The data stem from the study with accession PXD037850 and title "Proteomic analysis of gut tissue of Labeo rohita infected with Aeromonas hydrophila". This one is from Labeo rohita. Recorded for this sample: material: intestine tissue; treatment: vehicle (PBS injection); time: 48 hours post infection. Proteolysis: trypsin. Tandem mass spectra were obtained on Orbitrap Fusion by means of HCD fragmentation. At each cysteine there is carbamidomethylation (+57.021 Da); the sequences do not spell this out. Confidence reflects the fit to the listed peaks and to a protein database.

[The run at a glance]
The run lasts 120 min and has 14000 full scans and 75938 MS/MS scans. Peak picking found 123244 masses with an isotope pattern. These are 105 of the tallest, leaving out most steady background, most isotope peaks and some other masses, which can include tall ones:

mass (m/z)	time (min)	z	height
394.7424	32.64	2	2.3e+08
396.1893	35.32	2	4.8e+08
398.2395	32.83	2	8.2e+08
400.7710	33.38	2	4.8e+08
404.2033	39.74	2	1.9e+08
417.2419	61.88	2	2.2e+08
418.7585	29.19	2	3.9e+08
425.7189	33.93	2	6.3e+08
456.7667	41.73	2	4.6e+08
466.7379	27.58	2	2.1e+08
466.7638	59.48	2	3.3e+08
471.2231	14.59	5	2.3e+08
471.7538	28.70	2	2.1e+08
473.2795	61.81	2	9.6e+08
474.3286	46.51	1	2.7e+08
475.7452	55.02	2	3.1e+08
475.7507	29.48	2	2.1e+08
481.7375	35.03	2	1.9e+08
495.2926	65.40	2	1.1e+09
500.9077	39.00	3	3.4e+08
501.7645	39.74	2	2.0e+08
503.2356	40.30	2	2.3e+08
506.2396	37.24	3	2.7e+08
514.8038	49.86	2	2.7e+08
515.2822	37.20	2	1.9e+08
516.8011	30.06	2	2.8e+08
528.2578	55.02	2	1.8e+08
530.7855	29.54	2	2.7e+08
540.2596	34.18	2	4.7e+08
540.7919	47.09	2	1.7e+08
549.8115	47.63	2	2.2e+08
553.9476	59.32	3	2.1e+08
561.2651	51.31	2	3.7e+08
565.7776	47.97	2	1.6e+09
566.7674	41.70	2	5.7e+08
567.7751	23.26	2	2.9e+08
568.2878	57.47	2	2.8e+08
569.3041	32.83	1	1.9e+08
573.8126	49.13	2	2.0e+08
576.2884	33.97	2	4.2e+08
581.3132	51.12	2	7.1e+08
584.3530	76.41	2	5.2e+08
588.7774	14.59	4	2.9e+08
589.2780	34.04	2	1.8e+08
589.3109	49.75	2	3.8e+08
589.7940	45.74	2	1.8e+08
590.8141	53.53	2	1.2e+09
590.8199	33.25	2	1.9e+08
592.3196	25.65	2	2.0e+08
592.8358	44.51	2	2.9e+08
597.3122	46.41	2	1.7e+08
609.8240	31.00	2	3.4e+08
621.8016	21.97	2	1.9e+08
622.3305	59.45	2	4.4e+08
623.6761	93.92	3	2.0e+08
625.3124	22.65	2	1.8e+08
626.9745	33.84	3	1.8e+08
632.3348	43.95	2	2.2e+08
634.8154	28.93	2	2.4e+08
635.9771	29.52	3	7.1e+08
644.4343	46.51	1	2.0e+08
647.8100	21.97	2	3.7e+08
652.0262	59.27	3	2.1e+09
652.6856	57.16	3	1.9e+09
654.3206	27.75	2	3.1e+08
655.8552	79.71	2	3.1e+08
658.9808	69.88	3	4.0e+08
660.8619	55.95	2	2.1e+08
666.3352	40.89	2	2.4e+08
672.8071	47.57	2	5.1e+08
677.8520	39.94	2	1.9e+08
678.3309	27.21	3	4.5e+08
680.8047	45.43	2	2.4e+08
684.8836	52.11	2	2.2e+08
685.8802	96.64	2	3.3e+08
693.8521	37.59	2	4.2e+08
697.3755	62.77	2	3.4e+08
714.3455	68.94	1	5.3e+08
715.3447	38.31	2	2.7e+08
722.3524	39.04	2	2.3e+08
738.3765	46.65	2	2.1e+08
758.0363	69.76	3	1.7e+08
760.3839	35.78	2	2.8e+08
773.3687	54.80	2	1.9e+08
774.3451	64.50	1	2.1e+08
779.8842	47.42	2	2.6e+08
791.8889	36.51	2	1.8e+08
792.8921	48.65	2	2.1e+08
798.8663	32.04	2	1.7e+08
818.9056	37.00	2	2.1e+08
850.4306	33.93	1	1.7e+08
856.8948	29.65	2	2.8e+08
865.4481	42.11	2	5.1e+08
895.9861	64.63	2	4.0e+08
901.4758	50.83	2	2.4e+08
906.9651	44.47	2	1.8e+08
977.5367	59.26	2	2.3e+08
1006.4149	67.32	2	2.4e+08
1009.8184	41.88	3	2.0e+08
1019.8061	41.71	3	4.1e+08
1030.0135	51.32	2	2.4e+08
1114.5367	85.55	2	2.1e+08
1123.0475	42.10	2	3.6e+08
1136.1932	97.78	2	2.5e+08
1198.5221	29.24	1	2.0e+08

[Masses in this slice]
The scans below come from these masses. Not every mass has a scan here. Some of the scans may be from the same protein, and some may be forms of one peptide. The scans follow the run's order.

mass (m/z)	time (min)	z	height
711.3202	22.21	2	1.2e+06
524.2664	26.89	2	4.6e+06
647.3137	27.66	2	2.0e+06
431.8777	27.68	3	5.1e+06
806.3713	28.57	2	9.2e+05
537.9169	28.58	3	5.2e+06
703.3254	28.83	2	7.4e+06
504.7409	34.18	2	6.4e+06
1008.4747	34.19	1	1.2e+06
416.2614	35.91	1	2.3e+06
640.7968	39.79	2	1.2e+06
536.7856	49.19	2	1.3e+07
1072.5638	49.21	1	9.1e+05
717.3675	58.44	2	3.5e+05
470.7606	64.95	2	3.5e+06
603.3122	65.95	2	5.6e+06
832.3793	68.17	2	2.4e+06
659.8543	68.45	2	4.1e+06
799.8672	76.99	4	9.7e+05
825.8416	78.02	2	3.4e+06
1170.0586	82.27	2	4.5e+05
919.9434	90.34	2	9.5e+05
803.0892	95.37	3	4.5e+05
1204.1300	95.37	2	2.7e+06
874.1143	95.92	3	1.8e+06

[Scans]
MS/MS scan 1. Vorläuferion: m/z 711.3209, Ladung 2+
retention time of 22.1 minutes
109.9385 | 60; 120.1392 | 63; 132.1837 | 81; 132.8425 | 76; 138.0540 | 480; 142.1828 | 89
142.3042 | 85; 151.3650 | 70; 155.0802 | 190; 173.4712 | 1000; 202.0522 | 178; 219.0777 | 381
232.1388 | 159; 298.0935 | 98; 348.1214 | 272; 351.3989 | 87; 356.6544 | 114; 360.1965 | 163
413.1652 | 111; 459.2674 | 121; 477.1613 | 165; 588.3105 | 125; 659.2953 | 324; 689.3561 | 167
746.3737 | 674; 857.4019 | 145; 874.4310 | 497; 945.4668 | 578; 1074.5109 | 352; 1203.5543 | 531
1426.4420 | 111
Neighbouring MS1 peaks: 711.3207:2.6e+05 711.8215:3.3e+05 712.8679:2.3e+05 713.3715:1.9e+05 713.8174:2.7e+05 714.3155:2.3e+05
Candidates:
1. AM[Oxidation]EEAQGTEVQGR, probability 0.99
Labelled peaks:
746.3737 y7
945.4668 y9
1203.5543 y11
874.4310 y8
219.0777 b2
1074.5109 y10
348.1214 b3
155.0802 b2-64
689.3561 y6
477.1613 b4
360.1965 y3
232.1388 y2
857.4019 y8-17
588.3105 y5
459.2674 y4
413.1652 b4-64

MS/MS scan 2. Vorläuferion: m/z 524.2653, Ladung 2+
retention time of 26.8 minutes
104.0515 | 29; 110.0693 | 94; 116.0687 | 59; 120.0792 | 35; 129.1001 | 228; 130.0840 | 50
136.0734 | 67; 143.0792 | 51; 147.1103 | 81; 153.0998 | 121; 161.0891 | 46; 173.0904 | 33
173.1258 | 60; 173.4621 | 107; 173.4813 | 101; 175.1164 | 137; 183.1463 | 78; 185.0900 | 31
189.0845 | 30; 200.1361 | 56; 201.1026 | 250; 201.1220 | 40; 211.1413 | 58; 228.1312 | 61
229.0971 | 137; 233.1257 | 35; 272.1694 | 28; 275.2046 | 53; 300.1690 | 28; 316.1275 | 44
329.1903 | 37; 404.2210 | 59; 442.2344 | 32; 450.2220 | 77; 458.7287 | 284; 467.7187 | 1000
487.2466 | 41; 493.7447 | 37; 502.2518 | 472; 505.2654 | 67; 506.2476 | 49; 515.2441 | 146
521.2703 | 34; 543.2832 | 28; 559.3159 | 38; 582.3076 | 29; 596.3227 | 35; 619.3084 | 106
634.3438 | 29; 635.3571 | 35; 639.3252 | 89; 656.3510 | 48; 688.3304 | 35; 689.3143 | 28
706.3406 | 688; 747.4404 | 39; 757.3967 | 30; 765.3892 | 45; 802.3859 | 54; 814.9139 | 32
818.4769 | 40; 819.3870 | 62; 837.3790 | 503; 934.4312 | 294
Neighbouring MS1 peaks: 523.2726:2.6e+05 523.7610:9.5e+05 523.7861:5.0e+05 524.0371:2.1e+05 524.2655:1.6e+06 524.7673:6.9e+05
Candidates:
1. IPMSNTGTAR, probability 0.99
Labelled peaks:
467.7187 y9^2+
706.3406 y7
837.3790 y8
934.4312 y9
201.1026 int(PM-28)
175.1164 y1
229.0971 int(PM)
619.3084 y6
183.1463 a2
505.2654 y5
404.2210 y4
211.1413 b2
316.1275 int(PMS)
329.1903 y3-18
688.3304 y7-18
173.0904 int(TA)
104.0515 imm. M
689.3143 y7-17

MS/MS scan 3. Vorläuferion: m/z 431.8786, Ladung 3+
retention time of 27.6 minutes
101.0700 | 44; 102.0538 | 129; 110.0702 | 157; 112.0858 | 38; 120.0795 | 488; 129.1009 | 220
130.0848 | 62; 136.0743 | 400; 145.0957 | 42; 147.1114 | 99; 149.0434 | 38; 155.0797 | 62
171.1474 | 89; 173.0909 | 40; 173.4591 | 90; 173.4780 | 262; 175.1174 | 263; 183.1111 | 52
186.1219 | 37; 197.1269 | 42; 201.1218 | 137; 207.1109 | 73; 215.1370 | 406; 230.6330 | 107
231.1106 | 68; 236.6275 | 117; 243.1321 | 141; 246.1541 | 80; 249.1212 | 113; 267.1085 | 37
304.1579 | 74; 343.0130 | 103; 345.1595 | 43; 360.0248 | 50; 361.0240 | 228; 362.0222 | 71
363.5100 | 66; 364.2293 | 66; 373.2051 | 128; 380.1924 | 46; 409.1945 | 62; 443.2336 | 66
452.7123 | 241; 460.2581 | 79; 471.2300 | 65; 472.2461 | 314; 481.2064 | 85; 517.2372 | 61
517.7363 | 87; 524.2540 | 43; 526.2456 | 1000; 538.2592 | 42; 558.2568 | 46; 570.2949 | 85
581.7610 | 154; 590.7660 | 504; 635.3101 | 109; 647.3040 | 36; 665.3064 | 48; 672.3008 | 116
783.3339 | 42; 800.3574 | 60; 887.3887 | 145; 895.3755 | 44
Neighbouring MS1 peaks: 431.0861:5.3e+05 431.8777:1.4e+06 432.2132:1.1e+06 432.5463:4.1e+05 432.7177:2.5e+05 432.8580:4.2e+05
Candidates:
1. LEFSQNDRER, probability 0.99
Labelled peaks:
526.2456 y8^2+
590.7660 y9^2+
120.0795 imm. F
215.1370 a2
175.1174 y1
452.7123 y7^2+
581.7610 y9-18^2+
887.3887 y7-17
243.1321 b2
102.0538 imm. E
672.3008 y5-17
230.6330 y3^2+
517.7363 y8-17^2+
460.2581 y3
304.1579 y2
443.2336 y3-17
409.1945 y6^2+
517.2372 y8-18^2+
800.3574 y6-17
558.2568 y4-17
101.0700 imm. Q
112.0858 imm. R-17
647.3040 prec^2+

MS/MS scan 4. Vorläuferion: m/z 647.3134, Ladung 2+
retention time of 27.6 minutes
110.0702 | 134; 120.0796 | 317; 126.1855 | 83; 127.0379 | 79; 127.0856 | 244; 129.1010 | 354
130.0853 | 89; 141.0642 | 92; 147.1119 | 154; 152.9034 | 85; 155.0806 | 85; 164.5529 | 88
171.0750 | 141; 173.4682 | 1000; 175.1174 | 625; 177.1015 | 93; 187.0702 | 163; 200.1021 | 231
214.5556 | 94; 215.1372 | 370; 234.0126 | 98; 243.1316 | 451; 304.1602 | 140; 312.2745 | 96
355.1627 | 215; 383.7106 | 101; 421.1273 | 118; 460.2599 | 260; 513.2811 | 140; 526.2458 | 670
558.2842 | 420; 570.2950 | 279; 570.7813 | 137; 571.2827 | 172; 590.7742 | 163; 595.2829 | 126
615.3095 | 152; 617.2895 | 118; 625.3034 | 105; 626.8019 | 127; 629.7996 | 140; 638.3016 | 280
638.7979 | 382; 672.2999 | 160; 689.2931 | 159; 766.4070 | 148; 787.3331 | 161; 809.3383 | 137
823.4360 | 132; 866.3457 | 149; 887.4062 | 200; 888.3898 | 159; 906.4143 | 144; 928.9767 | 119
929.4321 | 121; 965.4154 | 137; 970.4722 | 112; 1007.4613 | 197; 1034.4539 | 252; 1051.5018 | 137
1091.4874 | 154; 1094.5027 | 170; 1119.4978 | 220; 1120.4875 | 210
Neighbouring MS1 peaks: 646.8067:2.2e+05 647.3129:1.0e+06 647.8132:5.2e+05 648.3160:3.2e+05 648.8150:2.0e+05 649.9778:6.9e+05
Same neutral mass as scan 3, at another charge and at about the same time. Shared peaks include scan 3's b2, y1, y2, y3, y8^2+ and y9^2+.
Candidates:
1. LEFSQNDRER, probability 0.95
Labelled peaks:
526.2458 y8^2+
175.1174 y1
243.1316 b2
638.7979 prec-17^2+
215.1372 a2
120.0796 imm. F
638.3016 prec-18^2+
460.2599 y3
1034.4539 y8-17
1119.4978 b9
590.7742 y9^2+
672.2999 y5-17
304.1602 y2

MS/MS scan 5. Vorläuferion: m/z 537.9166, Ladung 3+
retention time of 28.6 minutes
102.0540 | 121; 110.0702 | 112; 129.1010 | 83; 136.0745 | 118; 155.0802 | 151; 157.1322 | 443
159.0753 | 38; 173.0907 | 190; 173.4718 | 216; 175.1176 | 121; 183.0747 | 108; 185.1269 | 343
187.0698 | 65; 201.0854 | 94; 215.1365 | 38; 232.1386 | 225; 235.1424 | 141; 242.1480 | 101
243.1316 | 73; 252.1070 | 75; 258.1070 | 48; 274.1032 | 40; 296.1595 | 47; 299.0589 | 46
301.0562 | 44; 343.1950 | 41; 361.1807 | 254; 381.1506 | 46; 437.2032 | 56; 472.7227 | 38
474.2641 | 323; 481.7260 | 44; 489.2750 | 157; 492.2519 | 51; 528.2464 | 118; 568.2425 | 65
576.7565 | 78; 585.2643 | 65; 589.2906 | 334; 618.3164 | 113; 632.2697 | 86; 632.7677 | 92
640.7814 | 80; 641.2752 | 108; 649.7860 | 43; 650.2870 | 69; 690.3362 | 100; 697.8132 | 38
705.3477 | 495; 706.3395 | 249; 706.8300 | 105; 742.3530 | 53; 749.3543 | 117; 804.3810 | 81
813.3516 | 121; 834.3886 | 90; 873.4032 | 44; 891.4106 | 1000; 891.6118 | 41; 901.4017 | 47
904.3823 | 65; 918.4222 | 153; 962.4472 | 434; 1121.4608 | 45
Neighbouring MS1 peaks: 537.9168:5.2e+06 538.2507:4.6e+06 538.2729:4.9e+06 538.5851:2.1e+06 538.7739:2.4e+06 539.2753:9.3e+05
Candidates:
1. EALENHNNTDIEGR, probability 0.99
Labelled peaks:
589.2906 y5
474.2641 y4
361.1807 y3
232.1386 y2
173.0907 a2
918.4222 y8
102.0540 a1
175.1176 y1
528.2464 y9^2+
110.0702 imm. H
183.0747 b2-18
641.2752 y11-17^2+
690.3362 y6
201.0854 b2
804.3810 y7
640.7814 y11-18^2+
576.7565 y10-17^2+
904.3823 b8-18
585.2643 y10^2+
901.4017 y8-17
296.1595 b3-18
381.1506 int(ENH)
649.7860 y11^2+
697.8132 y12-17^2+

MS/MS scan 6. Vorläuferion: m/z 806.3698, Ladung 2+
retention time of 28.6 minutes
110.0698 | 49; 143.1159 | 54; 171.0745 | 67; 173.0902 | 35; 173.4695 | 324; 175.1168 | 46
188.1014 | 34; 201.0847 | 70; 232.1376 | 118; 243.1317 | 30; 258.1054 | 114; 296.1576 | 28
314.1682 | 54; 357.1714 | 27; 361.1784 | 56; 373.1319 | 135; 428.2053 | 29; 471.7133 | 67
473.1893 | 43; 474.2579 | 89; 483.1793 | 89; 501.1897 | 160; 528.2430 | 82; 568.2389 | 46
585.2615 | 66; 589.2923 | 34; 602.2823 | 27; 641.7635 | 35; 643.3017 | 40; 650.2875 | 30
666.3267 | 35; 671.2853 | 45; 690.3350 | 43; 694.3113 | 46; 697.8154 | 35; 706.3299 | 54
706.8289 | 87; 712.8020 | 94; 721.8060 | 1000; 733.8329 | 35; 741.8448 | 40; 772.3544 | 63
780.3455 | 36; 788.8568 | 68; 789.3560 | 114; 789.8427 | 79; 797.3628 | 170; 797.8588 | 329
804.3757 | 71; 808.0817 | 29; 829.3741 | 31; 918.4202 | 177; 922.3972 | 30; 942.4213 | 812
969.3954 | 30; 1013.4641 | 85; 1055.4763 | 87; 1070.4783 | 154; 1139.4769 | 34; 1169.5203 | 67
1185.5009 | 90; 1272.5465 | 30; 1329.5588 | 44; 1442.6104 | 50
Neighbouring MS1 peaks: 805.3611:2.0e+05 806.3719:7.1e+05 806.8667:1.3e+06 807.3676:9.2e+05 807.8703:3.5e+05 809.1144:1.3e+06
The same neutral mass as scan 5, at another charge and at about the same time. Recurring here: that scan's y3, y4, y5, y6, y7, y8, y9^2+ and y10^2+.
Candidates:
1. EALENHNNTDIEGR, probability 0.99
Labelled peaks:
797.8588 prec-17^2+
918.4202 y8
797.3628 prec-18^2+
232.1376 y2
474.2579 y4
706.8289 y12^2+ 13C
1055.4763 y9
528.2430 y9^2+
804.3757 y7
201.0847 b2
1169.5203 y10
585.2615 y10^2+
361.1784 y3
314.1682 b3
706.3299 y12^2+
110.0698 imm. H
694.3113 b6
175.1168 y1
690.3350 y6
741.8448 y13^2+
697.8154 y12-17^2+
173.0902 a2
589.2923 y5
922.3972 b8
296.1576 b3-18
357.1714 int(LEN)

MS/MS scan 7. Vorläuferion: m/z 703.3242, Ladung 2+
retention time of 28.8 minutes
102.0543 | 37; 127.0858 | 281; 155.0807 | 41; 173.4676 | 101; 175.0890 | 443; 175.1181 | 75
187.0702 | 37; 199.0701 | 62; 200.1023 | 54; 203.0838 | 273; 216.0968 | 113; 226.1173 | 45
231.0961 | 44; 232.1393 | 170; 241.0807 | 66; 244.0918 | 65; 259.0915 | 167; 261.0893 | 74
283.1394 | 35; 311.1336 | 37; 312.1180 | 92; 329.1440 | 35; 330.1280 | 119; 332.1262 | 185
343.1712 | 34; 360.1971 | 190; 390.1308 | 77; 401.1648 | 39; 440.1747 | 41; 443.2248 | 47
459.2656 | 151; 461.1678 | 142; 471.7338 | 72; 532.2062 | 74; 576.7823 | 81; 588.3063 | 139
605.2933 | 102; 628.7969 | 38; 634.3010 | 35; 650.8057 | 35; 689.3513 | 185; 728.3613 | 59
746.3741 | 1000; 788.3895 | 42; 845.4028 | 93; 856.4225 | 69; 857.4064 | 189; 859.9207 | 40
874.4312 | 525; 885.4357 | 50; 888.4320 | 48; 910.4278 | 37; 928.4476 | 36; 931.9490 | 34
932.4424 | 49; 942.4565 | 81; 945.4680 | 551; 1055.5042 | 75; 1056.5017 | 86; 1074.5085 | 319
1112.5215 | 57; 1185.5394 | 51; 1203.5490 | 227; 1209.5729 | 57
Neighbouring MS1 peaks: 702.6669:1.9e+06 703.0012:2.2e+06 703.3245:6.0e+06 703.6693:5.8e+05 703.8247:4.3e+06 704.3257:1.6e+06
Relative to scan 1, the neutral mass is about 15.99 Da lighter. The peaks in common include that scan's y4, y5, y6, y7, y8, y9, y10 and y11. Moved by the same mass: that scan's b2 to 203.0838, b3 to 332.1262, b4 to 461.1678.
Candidates:
1. AMEEAQGTEVQGR, probability 0.99
Labelled peaks:
746.3741 y7
945.4680 y9
874.4312 y8
175.0890 a2
1074.5085 y10
203.0838 b2
1203.5490 y11
360.1971 y3
857.4064 y8-17
332.1262 b3
689.3513 y6
232.1393 y2
259.0915 int(EE)
459.2656 y4
461.1678 b4
588.3063 y5
330.1280 int(EEA)
312.1180 int(EEA-18)
1056.5017 y10-18
390.1308 int(MEE)
175.1181 y1
261.0893 int(ME)
532.2062 b5
856.4225 y8-18
241.0807 int(EE-18)
728.3613 y7-18
200.1023 int(AQ)
1185.5394 y11-18
231.0961 int(TE)
102.0543 imm. E
311.1336 int(EAQ-18)
928.4476 y9-17
329.1440 int(EAQ)
343.1712 y3-17

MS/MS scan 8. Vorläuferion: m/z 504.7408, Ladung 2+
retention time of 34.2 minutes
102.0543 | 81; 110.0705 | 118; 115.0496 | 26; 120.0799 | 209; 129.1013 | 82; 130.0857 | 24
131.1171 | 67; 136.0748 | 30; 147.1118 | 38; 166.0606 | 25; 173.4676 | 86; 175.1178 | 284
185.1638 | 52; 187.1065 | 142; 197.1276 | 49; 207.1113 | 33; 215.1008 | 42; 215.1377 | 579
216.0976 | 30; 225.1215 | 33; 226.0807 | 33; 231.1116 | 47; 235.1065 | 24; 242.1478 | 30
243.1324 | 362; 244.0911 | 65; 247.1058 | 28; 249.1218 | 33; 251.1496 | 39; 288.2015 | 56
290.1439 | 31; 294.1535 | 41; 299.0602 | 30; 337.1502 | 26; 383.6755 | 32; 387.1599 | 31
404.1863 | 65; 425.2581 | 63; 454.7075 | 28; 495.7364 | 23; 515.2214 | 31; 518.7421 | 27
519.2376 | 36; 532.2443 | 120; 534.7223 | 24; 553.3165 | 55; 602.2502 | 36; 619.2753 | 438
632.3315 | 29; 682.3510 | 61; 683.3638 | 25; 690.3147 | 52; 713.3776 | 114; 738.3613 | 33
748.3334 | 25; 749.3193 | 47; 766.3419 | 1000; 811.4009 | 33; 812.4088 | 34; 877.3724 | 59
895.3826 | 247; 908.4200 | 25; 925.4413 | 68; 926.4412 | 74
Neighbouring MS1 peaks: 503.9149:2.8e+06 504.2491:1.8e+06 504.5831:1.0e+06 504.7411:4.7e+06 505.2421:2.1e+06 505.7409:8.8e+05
Compared with scan 4, this peptide measures about 285.15 Da lighter. Shared peaks include scan 4's b2 and y1. Shifted by that mass, divided by the ion's charge: scan 4's y8^2+ to 383.6755 (y6^2+ here).
Candidates:
1. LEFSQNDR, probability 0.99
Labelled peaks:
766.3419 y6
215.1377 a2
619.2753 y5
243.1324 b2
175.1178 y1
895.3826 y7
120.0799 imm. F
532.2443 y4
102.0543 imm. E
404.1863 y3
877.3724 y7-18
749.3193 y6-17
602.2502 y5-17
207.1113 int(FS-28)
225.1215 b2-18
383.6755 y6^2+
387.1599 y3-17
290.1439 y2
515.2214 y4-17
216.0976 int(SQ)
748.3334 y6-18
235.1065 int(FS)
495.7364 prec-18^2+
Likely also present: IQDVENEEQHLR (3+), giving b2 242.1478, y2 288.2015, y3 425.2581, y4 553.3165, y6 811.4009, y7 925.4413

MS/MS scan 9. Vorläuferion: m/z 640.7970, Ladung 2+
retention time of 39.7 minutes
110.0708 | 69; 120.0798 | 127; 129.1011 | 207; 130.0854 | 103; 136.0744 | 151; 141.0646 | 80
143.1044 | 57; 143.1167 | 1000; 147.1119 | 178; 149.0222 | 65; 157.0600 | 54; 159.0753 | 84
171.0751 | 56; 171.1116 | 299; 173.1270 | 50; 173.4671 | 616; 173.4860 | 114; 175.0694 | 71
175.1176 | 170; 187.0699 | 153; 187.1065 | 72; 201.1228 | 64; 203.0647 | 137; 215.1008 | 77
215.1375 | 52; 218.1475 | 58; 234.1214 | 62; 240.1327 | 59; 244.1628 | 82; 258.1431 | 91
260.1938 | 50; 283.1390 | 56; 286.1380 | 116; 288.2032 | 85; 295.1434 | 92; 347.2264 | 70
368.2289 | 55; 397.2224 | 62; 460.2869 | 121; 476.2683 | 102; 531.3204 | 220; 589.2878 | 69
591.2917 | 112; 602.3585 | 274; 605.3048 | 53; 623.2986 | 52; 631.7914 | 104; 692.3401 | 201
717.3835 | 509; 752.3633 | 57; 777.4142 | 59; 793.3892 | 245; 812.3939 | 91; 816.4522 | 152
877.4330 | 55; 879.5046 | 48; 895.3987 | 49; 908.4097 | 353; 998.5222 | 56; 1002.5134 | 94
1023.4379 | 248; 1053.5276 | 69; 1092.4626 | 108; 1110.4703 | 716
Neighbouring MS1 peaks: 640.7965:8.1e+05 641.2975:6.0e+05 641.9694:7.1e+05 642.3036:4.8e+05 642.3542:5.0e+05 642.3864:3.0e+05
Candidates:
1. GLSDDTTDESLK, probability 0.99
Labelled peaks:
143.1167 a2
1110.4703 y10
908.4097 y8
171.1116 b2
1023.4379 y9
793.3892 y7
129.1011 y1-18
692.3401 y6
147.1119 y1
203.0647 int(SD)
591.2917 y5
1092.4626 y10-18
631.7914 prec-18^2+
130.0854 y1-17
476.2683 y4
258.1431 b3
175.0694 int(SD-28)
347.2264 y3
201.1228 int(LS)
240.1327 b3-18
173.1270 int(LS-28)
260.1938 y2

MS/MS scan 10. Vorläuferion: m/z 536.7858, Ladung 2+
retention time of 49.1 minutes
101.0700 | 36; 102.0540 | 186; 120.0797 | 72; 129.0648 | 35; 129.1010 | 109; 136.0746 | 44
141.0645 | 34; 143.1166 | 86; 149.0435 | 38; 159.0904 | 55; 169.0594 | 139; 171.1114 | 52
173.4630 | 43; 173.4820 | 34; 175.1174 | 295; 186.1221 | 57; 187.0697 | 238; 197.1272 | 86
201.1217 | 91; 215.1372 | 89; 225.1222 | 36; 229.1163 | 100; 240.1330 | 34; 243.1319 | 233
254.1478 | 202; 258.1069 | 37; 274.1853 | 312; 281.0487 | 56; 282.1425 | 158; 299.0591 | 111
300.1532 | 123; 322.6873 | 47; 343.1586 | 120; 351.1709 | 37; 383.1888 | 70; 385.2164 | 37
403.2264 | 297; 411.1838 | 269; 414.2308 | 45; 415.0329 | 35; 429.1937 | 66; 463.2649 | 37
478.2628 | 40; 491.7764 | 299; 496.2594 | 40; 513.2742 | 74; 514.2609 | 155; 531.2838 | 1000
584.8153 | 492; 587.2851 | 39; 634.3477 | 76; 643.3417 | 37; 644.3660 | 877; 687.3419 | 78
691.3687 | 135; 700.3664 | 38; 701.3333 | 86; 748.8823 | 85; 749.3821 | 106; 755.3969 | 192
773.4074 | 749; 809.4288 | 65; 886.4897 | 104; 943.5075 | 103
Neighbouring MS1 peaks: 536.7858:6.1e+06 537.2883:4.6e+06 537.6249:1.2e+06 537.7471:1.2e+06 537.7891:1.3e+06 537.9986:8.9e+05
Candidates:
1. EGLEIQEVR, probability 0.99
Labelled peaks:
531.2838 y4
644.3660 y5
773.4074 y6
274.1853 y2
403.2264 y3
175.1174 y1
411.1838 b4-18
187.0697 b2
243.1319 int(LE)
755.3969 y6-18
102.0540 a1
282.1425 b3-18
514.2609 y4-17
169.0594 b2-18
300.1532 b3
886.4897 y7
943.5075 y8
229.1163 int(EV)
201.1217 int(EV-28)
215.1372 int(LE-28)
143.1166 int(GL-28)
513.2742 y4-18
429.1937 b4
171.1114 int(GL)
322.6873 y5^2+
258.1069 int(QE)
385.2164 y3-18
101.0700 imm. Q
225.1222 int(LE-18)

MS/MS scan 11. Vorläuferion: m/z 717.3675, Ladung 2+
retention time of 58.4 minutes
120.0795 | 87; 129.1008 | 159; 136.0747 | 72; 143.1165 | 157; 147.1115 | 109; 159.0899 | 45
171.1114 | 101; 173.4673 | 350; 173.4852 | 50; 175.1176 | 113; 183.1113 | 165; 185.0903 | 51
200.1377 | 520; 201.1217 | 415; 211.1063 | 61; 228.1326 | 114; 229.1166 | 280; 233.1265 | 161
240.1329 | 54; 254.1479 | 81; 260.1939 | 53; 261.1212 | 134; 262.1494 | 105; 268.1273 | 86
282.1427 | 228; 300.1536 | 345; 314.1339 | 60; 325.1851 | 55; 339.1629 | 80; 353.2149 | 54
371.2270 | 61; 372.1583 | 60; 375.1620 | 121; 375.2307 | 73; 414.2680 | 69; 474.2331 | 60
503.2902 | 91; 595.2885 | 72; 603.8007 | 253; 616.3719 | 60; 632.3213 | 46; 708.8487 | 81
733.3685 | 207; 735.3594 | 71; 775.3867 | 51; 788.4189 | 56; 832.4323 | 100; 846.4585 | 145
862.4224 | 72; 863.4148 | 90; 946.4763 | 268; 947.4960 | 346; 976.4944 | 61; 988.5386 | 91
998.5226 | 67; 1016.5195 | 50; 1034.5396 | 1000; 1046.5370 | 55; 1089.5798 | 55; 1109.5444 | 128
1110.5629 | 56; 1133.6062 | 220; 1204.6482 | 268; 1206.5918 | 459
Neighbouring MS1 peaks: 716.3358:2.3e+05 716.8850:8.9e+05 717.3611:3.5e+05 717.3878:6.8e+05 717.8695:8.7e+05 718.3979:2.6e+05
Candidates:
1. NLPYNVTQDELK, probability 0.99
Labelled peaks:
200.1377 a2
1206.5918 y10
946.4763 y8
603.8007 y10^2+
733.3685 y6
129.1008 y1-18
1109.5444 y9
375.1620 int(PYN)
228.1326 b2
147.1115 y1
832.4323 y7
708.8487 prec-17^2+
595.2885 y10-17^2+
136.0747 imm. Y
211.1063 b2-17
371.2270 y3-18
474.2331 int(PYNV)
325.1851 b3
260.1939 y2
632.3213 y5
Likely also present: EVAVSTETLQISR (2+), giving y1 175.1176, b2 229.1166, y2 262.1494, b3 300.1536, y3 375.2307, y4 503.2902, y5 616.3719, y7 846.4585, y9 1034.5396, y10 1133.6062, y11 1204.6482

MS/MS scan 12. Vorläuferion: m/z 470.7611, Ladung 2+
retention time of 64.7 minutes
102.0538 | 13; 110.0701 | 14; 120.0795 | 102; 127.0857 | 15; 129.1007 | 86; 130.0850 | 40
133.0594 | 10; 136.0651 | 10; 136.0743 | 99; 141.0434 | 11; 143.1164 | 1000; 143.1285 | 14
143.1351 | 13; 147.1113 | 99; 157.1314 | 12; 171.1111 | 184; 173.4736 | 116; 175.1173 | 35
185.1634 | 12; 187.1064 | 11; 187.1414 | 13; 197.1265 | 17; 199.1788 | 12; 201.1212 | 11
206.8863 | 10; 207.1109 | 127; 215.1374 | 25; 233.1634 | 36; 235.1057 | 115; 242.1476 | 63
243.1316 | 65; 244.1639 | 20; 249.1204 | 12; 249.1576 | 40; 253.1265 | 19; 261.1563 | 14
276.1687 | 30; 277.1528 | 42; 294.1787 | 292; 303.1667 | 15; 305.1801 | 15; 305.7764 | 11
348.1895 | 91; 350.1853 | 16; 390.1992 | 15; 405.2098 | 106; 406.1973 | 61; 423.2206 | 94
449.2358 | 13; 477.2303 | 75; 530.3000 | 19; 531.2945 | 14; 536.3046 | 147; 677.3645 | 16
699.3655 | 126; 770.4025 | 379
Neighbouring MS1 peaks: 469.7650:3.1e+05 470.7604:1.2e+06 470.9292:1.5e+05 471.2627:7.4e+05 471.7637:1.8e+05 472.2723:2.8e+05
Candidates:
1. GIAYLEFK, probability 0.99
Labelled peaks:
143.1164 a2
770.4025 y6
294.1787 y2
171.1111 b2
536.3046 y4
207.1109 int(AY-28)
699.3655 y5
235.1057 int(AY)
405.2098 b4
120.0795 imm. F
147.1113 y1
136.0743 imm. Y
423.2206 y3
348.1895 int(IAY)
129.1007 y1-18
477.2303 int(AYLE)
243.1316 int(LE)
242.1476 b3
406.1973 y3-17
277.1528 y2-17
130.0850 y1-17
276.1687 y2-18
215.1374 int(LE-28)
350.1853 y5^2+
390.1992 int(LEF)
102.0538 imm. E

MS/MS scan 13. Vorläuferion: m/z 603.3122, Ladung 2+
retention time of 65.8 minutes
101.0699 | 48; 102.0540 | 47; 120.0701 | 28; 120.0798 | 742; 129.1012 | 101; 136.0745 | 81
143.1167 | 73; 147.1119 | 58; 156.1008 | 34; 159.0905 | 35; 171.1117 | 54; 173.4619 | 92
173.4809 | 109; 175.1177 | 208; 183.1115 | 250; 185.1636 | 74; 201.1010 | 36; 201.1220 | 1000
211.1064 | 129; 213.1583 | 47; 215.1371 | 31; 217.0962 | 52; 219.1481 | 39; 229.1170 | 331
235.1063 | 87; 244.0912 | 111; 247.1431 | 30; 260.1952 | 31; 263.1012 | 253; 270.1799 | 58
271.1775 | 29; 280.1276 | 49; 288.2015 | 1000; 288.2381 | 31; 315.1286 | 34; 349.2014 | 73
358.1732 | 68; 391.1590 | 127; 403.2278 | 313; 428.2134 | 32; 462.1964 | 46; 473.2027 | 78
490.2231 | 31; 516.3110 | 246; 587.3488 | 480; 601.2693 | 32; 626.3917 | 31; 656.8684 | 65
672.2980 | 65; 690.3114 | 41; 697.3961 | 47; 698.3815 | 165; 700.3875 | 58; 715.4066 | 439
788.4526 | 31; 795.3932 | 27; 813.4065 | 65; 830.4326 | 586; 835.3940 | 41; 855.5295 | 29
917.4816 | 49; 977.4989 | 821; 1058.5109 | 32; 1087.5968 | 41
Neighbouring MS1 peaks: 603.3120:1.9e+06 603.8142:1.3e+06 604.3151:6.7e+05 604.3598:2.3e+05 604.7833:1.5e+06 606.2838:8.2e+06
Candidates:
1. EVFDQAIDIR, probability 0.99
Labelled peaks:
201.1220 a2
288.2015 y2
977.4989 y8
120.0798 imm. F
830.4326 y7
587.3488 y5
715.4066 y6
229.1170 b2
403.2278 y3
263.1012 int(FD)
516.3110 y4
175.1177 y1
698.3815 y6-17
211.1064 b2-18
391.1590 int(FDQ)
244.0912 int(DQ)
235.1063 int(FD-28)
473.2027 b4-18
349.2014 y6-18^2+
358.1732 b3-18
813.4065 y7-17
672.2980 b6-18
101.0699 imm. Q
697.3961 y6-18
102.0540 a1
462.1964 int(FDQA)
690.3114 b6
219.1481 int(VF-28)
315.1286 int(DQA)
428.2134 int(DQAI)
490.2231 int(VFDQ)
247.1431 int(VF)
271.1775 y2-17

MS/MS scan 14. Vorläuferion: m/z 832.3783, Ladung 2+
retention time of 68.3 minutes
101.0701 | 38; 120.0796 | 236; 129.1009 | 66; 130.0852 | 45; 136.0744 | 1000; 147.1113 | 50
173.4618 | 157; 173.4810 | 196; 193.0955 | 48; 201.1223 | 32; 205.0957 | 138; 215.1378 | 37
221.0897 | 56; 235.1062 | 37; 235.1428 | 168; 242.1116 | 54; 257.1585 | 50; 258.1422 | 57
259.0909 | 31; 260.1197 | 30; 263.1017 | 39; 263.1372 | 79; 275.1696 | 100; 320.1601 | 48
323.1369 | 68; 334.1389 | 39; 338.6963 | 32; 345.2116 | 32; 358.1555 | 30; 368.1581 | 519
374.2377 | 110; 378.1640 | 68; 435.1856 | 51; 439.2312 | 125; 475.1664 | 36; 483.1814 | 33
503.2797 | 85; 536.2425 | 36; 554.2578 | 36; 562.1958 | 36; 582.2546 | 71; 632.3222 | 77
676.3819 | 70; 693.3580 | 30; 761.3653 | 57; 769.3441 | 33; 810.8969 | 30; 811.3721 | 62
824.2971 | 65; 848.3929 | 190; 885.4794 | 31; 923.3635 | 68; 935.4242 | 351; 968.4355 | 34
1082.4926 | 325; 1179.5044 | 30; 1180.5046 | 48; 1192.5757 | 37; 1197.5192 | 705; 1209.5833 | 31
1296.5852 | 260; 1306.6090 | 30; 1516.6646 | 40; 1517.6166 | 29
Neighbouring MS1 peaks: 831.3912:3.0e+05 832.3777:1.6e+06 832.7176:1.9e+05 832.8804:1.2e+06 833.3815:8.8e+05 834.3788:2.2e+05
Candidates:
1. FGYVDFSSEEEVQK, probability 0.99
Labelled peaks:
136.0744 imm. Y
1197.5192 y10
368.1581 b3
935.4242 y8
1082.4926 y9
1296.5852 y11
120.0796 imm. F
848.3929 y7
235.1428 int(YV-28)
205.0957 b2
374.2377 y3
275.1696 y2
503.2797 y4
263.1372 int(YV)
632.3222 y5
582.2546 b5
378.1640 int(YVD)
129.1009 y1-18
761.3653 y6
258.1422 y2-17
221.0897 int(GY)
435.1856 int(GYVD)
147.1113 y1
257.1585 y2-18
320.1601 int(GYV)
193.0955 int(GY-28)
130.0852 y1-17
1516.6646 y13
263.1017 int(DF)
101.0701 imm. Q
235.1062 int(FS)
554.2578 a5
475.1664 int(SEEE)
259.0909 int(EE)
1179.5044 y10-18
358.1555 int(EEV)

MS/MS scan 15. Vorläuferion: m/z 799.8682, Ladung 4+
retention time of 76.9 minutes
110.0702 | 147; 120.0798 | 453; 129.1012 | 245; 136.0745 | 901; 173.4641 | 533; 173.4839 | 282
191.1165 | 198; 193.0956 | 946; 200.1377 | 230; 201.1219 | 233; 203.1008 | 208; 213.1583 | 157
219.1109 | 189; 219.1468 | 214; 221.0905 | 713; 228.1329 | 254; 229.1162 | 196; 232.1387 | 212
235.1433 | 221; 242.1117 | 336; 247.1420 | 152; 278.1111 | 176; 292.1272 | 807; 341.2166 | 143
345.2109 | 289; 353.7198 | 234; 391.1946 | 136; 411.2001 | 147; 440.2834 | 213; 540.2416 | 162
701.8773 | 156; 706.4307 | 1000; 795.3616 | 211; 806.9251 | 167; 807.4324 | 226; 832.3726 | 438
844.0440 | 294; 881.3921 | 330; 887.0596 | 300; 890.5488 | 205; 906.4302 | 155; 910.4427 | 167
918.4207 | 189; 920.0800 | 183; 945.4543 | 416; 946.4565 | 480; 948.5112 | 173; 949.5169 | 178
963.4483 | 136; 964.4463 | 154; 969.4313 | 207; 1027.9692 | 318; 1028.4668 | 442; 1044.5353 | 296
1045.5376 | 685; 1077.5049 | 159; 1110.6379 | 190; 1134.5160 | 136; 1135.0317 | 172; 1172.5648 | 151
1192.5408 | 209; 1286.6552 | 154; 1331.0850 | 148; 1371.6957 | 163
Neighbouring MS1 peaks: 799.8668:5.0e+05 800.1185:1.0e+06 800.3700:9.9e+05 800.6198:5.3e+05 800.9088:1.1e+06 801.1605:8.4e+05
Candidates:
1. GYAFVEFDNVEDAKEALENHNNTDIEGR, probability 0.90
Labelled peaks:
193.0956 a2
136.0745 imm. Y
292.1272 b3
221.0905 b2
120.0798 imm. F
1028.4668 y18^2+ 13C
1027.9692 y18^2+
887.0596 y23^3+
844.0440 y22^3+
232.1387 y2
795.3616 prec-18^4+
918.4207 y8
920.0800 y24^3+
1077.5049 y19^2+
110.0702 imm. H
1134.5160 y20^2+
963.4483 y17^2+

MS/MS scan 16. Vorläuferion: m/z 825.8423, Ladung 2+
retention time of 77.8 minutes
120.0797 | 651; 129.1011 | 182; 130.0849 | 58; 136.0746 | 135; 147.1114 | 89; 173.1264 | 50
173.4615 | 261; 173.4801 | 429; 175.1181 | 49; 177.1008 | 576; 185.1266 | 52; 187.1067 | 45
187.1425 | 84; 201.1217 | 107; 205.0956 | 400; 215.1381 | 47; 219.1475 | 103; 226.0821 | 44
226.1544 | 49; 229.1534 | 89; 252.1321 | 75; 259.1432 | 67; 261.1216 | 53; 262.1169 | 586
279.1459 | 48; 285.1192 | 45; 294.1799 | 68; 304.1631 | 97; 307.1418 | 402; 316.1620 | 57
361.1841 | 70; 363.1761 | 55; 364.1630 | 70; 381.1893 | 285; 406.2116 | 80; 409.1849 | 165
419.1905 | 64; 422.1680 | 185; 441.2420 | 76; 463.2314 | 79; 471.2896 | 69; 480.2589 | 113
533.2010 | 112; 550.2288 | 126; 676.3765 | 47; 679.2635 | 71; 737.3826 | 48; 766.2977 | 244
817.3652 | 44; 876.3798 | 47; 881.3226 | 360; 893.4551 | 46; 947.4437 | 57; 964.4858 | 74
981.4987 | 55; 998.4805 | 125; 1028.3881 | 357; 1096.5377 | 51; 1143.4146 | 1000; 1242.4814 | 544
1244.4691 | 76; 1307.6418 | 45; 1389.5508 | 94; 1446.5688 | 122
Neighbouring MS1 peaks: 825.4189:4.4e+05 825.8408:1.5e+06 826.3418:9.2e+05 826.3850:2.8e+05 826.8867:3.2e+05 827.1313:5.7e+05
Candidates:
1. GFGFVDFDSEQDCK, probability 0.99
Labelled peaks:
1143.4146 y9
120.0797 imm. F
262.1169 b3
177.1008 a2
1242.4814 y10
307.1418 y2
205.0956 b2
881.3226 y7
1028.3881 y8
381.1893 a4
766.2977 y6
422.1680 y3
129.1011 y1-18
409.1849 b4
550.2288 y4
1446.5688 y12
533.2010 y4-17
304.1631 int(GFV)
1389.5508 y11
147.1114 y1
679.2635 y5
419.1905 int(GFVD)
130.0849 y1-17

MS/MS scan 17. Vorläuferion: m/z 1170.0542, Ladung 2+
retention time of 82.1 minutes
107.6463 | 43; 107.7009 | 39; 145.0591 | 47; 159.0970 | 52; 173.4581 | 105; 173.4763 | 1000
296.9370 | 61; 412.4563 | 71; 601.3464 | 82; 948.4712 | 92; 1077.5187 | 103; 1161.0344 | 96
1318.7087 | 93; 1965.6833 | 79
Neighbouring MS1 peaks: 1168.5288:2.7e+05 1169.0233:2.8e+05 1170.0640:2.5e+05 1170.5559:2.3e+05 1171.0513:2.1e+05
Candidates:
1. GLSDDTTDESLKEAFEGAINAR, probability 0.60
2. another sequence or form, probability 0.40
Labelled peaks:
1077.5187 y10
1161.0344 prec-18^2+
1318.7087 y12
948.4712 y9
601.3464 y6

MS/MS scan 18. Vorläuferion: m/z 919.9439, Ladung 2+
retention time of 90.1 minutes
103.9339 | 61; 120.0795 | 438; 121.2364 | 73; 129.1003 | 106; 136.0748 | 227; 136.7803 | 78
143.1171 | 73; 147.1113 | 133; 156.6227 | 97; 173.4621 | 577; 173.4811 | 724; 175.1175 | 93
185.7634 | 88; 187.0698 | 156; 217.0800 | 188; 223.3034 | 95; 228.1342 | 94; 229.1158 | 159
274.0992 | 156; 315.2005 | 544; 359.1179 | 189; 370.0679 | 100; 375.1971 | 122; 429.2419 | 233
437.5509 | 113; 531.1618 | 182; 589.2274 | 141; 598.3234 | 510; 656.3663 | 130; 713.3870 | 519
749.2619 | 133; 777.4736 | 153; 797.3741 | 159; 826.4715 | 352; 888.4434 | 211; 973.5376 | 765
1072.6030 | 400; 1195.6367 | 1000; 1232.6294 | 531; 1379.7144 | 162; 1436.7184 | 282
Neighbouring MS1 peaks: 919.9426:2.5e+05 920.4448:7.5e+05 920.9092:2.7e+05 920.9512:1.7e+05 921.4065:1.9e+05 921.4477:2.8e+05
Candidates:
1. TDGEGFCVFLGNLNPAK, probability 0.99
Labelled peaks:
973.5376 y9
315.2005 y3
1232.6294 y11
713.3870 y7
120.0795 imm. F
1072.6030 y10
826.4715 y8
1436.7184 y13
429.2419 y4
359.1179 int(DGEG)
217.0800 b2
1379.7144 y12
274.0992 b3
187.0698 int(GE)
147.1113 y1
656.3663 y6
129.1003 y1-18
228.1342 int(NL)

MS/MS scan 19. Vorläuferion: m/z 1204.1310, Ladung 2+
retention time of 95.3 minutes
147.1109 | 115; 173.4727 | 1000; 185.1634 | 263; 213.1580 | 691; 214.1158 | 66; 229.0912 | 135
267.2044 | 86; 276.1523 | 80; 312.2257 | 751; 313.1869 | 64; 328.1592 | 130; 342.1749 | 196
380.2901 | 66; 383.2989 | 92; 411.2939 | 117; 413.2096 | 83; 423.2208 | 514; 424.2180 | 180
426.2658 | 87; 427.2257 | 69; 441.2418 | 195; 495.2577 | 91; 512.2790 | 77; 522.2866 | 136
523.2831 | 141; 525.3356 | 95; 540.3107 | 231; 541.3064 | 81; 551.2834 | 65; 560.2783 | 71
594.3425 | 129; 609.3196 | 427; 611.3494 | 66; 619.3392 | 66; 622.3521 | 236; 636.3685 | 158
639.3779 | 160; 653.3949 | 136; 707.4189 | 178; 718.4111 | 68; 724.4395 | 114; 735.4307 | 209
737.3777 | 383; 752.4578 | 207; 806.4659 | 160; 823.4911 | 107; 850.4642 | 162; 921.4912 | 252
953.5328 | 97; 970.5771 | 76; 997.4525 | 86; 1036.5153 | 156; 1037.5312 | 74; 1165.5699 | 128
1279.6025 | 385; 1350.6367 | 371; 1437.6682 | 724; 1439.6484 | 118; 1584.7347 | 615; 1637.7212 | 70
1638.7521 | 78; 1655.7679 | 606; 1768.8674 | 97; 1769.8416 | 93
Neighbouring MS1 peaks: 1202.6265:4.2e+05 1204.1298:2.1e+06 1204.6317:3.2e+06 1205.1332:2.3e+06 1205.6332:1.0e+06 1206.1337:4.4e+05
Candidates:
1. VLVVNNLAFSANEDALQSVFEK, probability 0.99
Labelled peaks:
312.2257 b3
1437.6682 y13
213.1580 b2
1584.7347 y14
1655.7679 y15
423.2208 y3
609.3196 y5
1279.6025 y11
737.3777 y6
1350.6367 y12
185.1634 a2
921.4912 y8
622.3521 b6-17
735.4307 b7-17
752.4578 b7
342.1749 int(NNL)
441.2418 int(VNNL)
850.4642 y7
806.4659 b8-17
639.3779 b6
1036.5153 y9
522.2866 y4
229.0912 int(NN)
328.1592 int(VNN)
1165.5699 y10
411.2939 b4
147.1109 y1
823.4911 b8
1768.8674 y16
953.5328 b9-17
525.3356 b5
383.2989 a4
426.2658 int(LVVN)
413.2096 int(NNLA)
276.1523 y2
1638.7521 y15-17
970.5771 b9
427.2257 int(VVNN)
214.1158 int(VN)
313.1869 int(VVN)

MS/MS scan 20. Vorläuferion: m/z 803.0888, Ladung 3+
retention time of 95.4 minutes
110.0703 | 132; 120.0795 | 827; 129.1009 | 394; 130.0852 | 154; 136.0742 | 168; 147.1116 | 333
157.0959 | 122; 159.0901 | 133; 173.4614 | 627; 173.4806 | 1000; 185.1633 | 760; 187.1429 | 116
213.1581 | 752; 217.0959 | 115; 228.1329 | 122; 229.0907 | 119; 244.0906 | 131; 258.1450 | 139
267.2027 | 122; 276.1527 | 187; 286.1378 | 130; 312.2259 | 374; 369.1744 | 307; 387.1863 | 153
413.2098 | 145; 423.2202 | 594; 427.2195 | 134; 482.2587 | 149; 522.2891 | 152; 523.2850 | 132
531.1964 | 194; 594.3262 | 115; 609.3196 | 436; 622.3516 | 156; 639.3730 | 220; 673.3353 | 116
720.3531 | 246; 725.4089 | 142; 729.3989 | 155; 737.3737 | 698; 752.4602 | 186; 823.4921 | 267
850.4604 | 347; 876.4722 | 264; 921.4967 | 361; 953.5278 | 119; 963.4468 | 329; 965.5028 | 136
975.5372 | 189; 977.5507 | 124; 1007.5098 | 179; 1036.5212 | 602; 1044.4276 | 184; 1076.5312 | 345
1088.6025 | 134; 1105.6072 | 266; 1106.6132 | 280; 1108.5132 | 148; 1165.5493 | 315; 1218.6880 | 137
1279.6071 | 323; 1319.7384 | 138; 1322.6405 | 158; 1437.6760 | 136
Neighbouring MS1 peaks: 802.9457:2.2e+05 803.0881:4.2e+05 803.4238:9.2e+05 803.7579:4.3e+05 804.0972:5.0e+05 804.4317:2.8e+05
The same neutral mass as scan 19, at another charge and at about the same time. Shared peaks include that scan's y4, y5, y6, y7, y8, y9, y11 and y13.
Candidates:
1. VLVVNNLAFSANEDALQSVFEK, probability 0.99
Labelled peaks:
120.0795 imm. F
185.1633 a2
213.1581 b2
737.3737 y6
1036.5212 y9
423.2202 y3
609.3196 y5
129.1009 y1-18
312.2259 b3
921.4967 y8
850.4604 y7
147.1116 y1
1279.6071 y11
823.4921 b8
720.3531 y6-17
639.3730 b6
276.1527 y2
752.4602 b7
622.3516 b6-17
130.0852 y1-17
522.2891 y4
413.2098 int(NNLA)
258.1450 y2-18
1437.6760 y13
244.0906 int(NE)
228.1329 int(NL)
229.0907 int(NN)

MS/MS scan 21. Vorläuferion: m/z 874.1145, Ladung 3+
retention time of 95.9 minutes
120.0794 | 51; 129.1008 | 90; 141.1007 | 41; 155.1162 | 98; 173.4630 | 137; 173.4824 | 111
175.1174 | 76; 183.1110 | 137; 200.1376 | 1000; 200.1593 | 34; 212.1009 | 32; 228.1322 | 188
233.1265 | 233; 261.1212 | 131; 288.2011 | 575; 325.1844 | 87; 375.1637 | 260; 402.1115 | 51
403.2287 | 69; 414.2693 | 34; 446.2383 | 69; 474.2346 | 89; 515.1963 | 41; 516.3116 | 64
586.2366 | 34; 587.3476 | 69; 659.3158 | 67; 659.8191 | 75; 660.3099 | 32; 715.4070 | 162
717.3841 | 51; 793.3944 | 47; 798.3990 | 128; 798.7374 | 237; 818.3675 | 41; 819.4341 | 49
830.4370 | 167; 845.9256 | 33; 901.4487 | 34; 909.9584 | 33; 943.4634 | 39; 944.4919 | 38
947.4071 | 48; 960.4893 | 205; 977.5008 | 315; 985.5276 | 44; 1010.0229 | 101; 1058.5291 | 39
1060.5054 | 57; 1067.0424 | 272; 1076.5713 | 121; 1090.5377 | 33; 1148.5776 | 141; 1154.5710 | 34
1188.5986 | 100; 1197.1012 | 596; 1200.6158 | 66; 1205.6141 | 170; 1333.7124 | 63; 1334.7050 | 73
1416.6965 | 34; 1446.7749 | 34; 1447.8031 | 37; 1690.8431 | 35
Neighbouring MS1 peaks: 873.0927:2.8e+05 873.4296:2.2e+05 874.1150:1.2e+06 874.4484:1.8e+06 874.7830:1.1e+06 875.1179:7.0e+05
Relative to scan 11, the neutral mass is about 1186.60 Da heavier. Recurring here: that scan's b2 and b3. Shifted by that mass, divided by the ion's charge: scan 11's y1 to 1333.7124 (y11 here), y2 to 1446.7749 (y12 here), y10^2+ to 1197.1012 (y20^2+ here).
Candidates:
1. NLPYNVTQDELKEVFDQAIDIR, probability 0.99
Labelled peaks:
200.1376 a2
1197.1012 y20^2+
288.2011 y2
977.5008 y8
1067.0424 y18^2+
375.1637 int(PYN)
798.7374 y20^3+ 13C
233.1265 int(PY-28)
960.4893 y16^2+
228.1322 b2
1205.6141 y10
830.4370 y7
715.4070 y6
1148.5776 y19^2+
261.1212 int(PY)
798.3990 y20^3+
1076.5713 y9
1010.0229 y17^2+
1188.5986 y10-17
474.2346 int(PYNV)
325.1844 b3
175.1174 y1
1334.7050 y11 13C
587.3476 y5
403.2287 y3
516.3116 y4
1333.7124 y11
120.0794 imm. F
1058.5291 y18-17^2+
1690.8431 y14
901.4487 y15-17^2+
1446.7749 y12
845.9256 y14^2+
909.9584 y15^2+

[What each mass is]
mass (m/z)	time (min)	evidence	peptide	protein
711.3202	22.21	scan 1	AM[Oxidation]EEAQGTEVQGR	Nucleolin-like isoform X5 (A0A498N1E8)
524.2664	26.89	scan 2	IPMSNTGTAR	Nucleolin-like isoform X5 (A0A498N1E8)
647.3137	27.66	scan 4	LEFSQNDRER	Nucleolin-like isoform X5 (A0A498N1E8)
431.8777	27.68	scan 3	LEFSQNDRER	Nucleolin-like isoform X5 (A0A498N1E8)
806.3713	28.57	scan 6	EALENHNNTDIEGR	Nucleolin-like isoform X5 (A0A498N1E8)
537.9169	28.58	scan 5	EALENHNNTDIEGR	Nucleolin-like isoform X5 (A0A498N1E8)
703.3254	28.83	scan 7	AMEEAQGTEVQGR	Nucleolin-like isoform X5 (A0A498N1E8)
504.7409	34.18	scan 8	LEFSQNDR	Nucleolin-like isoform X5 (A0A498N1E8)
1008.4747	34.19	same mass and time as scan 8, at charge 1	LEFSQNDR	Nucleolin-like isoform X5 (A0A498N1E8)
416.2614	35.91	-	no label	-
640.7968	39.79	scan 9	GLSDDTTDESLK	Nucleolin-like isoform X5 (A0A498N1E8)
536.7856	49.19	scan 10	EGLEIQEVR	Nucleolin-like isoform X5 (A0A498N1E8)
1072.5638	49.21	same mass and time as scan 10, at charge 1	EGLEIQEVR	Nucleolin-like isoform X5 (A0A498N1E8)
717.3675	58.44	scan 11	NLPYNVTQDELK	Nucleolin-like isoform X5 (A0A498N1E8)
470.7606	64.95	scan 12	GIAYLEFK	Nucleolin-like isoform X5 (A0A498N1E8)
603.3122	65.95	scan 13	EVFDQAIDIR	Nucleolin-like isoform X5 (A0A498N1E8)
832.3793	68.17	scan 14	FGYVDFSSEEEVQK	Nucleolin-like isoform X5 (A0A498N1E8)
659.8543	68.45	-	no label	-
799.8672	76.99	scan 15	GYAFVEFDNVEDAKEALENHNNTDIEGR	Nucleolin-like isoform X5 (A0A498N1E8)
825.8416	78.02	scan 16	GFGFVDFDSEQDCK	Nucleolin-like isoform X5 (A0A498N1E8)
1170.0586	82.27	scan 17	GLSDDTTDESLKEAFEGAINAR (uncertain)	Nucleolin-like isoform X5 (A0A498N1E8), if the peptide is right
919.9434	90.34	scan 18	TDGEGFCVFLGNLNPAK	Nucleolin-like isoform X5 (A0A498N1E8)
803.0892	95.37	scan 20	VLVVNNLAFSANEDALQSVFEK	Nucleolin-like isoform X5 (A0A498N1E8)
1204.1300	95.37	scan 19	VLVVNNLAFSANEDALQSVFEK	Nucleolin-like isoform X5 (A0A498N1E8)
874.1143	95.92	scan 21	NLPYNVTQDELKEVFDQAIDIR	Nucleolin-like isoform X5 (A0A498N1E8)

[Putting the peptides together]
- Scans 1, 2, 3, 4, 5, 6, 7, 8, 9, 10, 11, 12, 13, 14, 15, 16, 18, 19, 20 and 21: 16 peptides of Nucleolin-like isoform X5 (ROHU_005869, A0A498N1E8). These scans cover residues 304-320, 336-344, 351-364, 405-444, 452-464, 488-509, 524-551, 555-564, 583-594 and 616-629 of its 723 residues. Scan 17 may belong here too.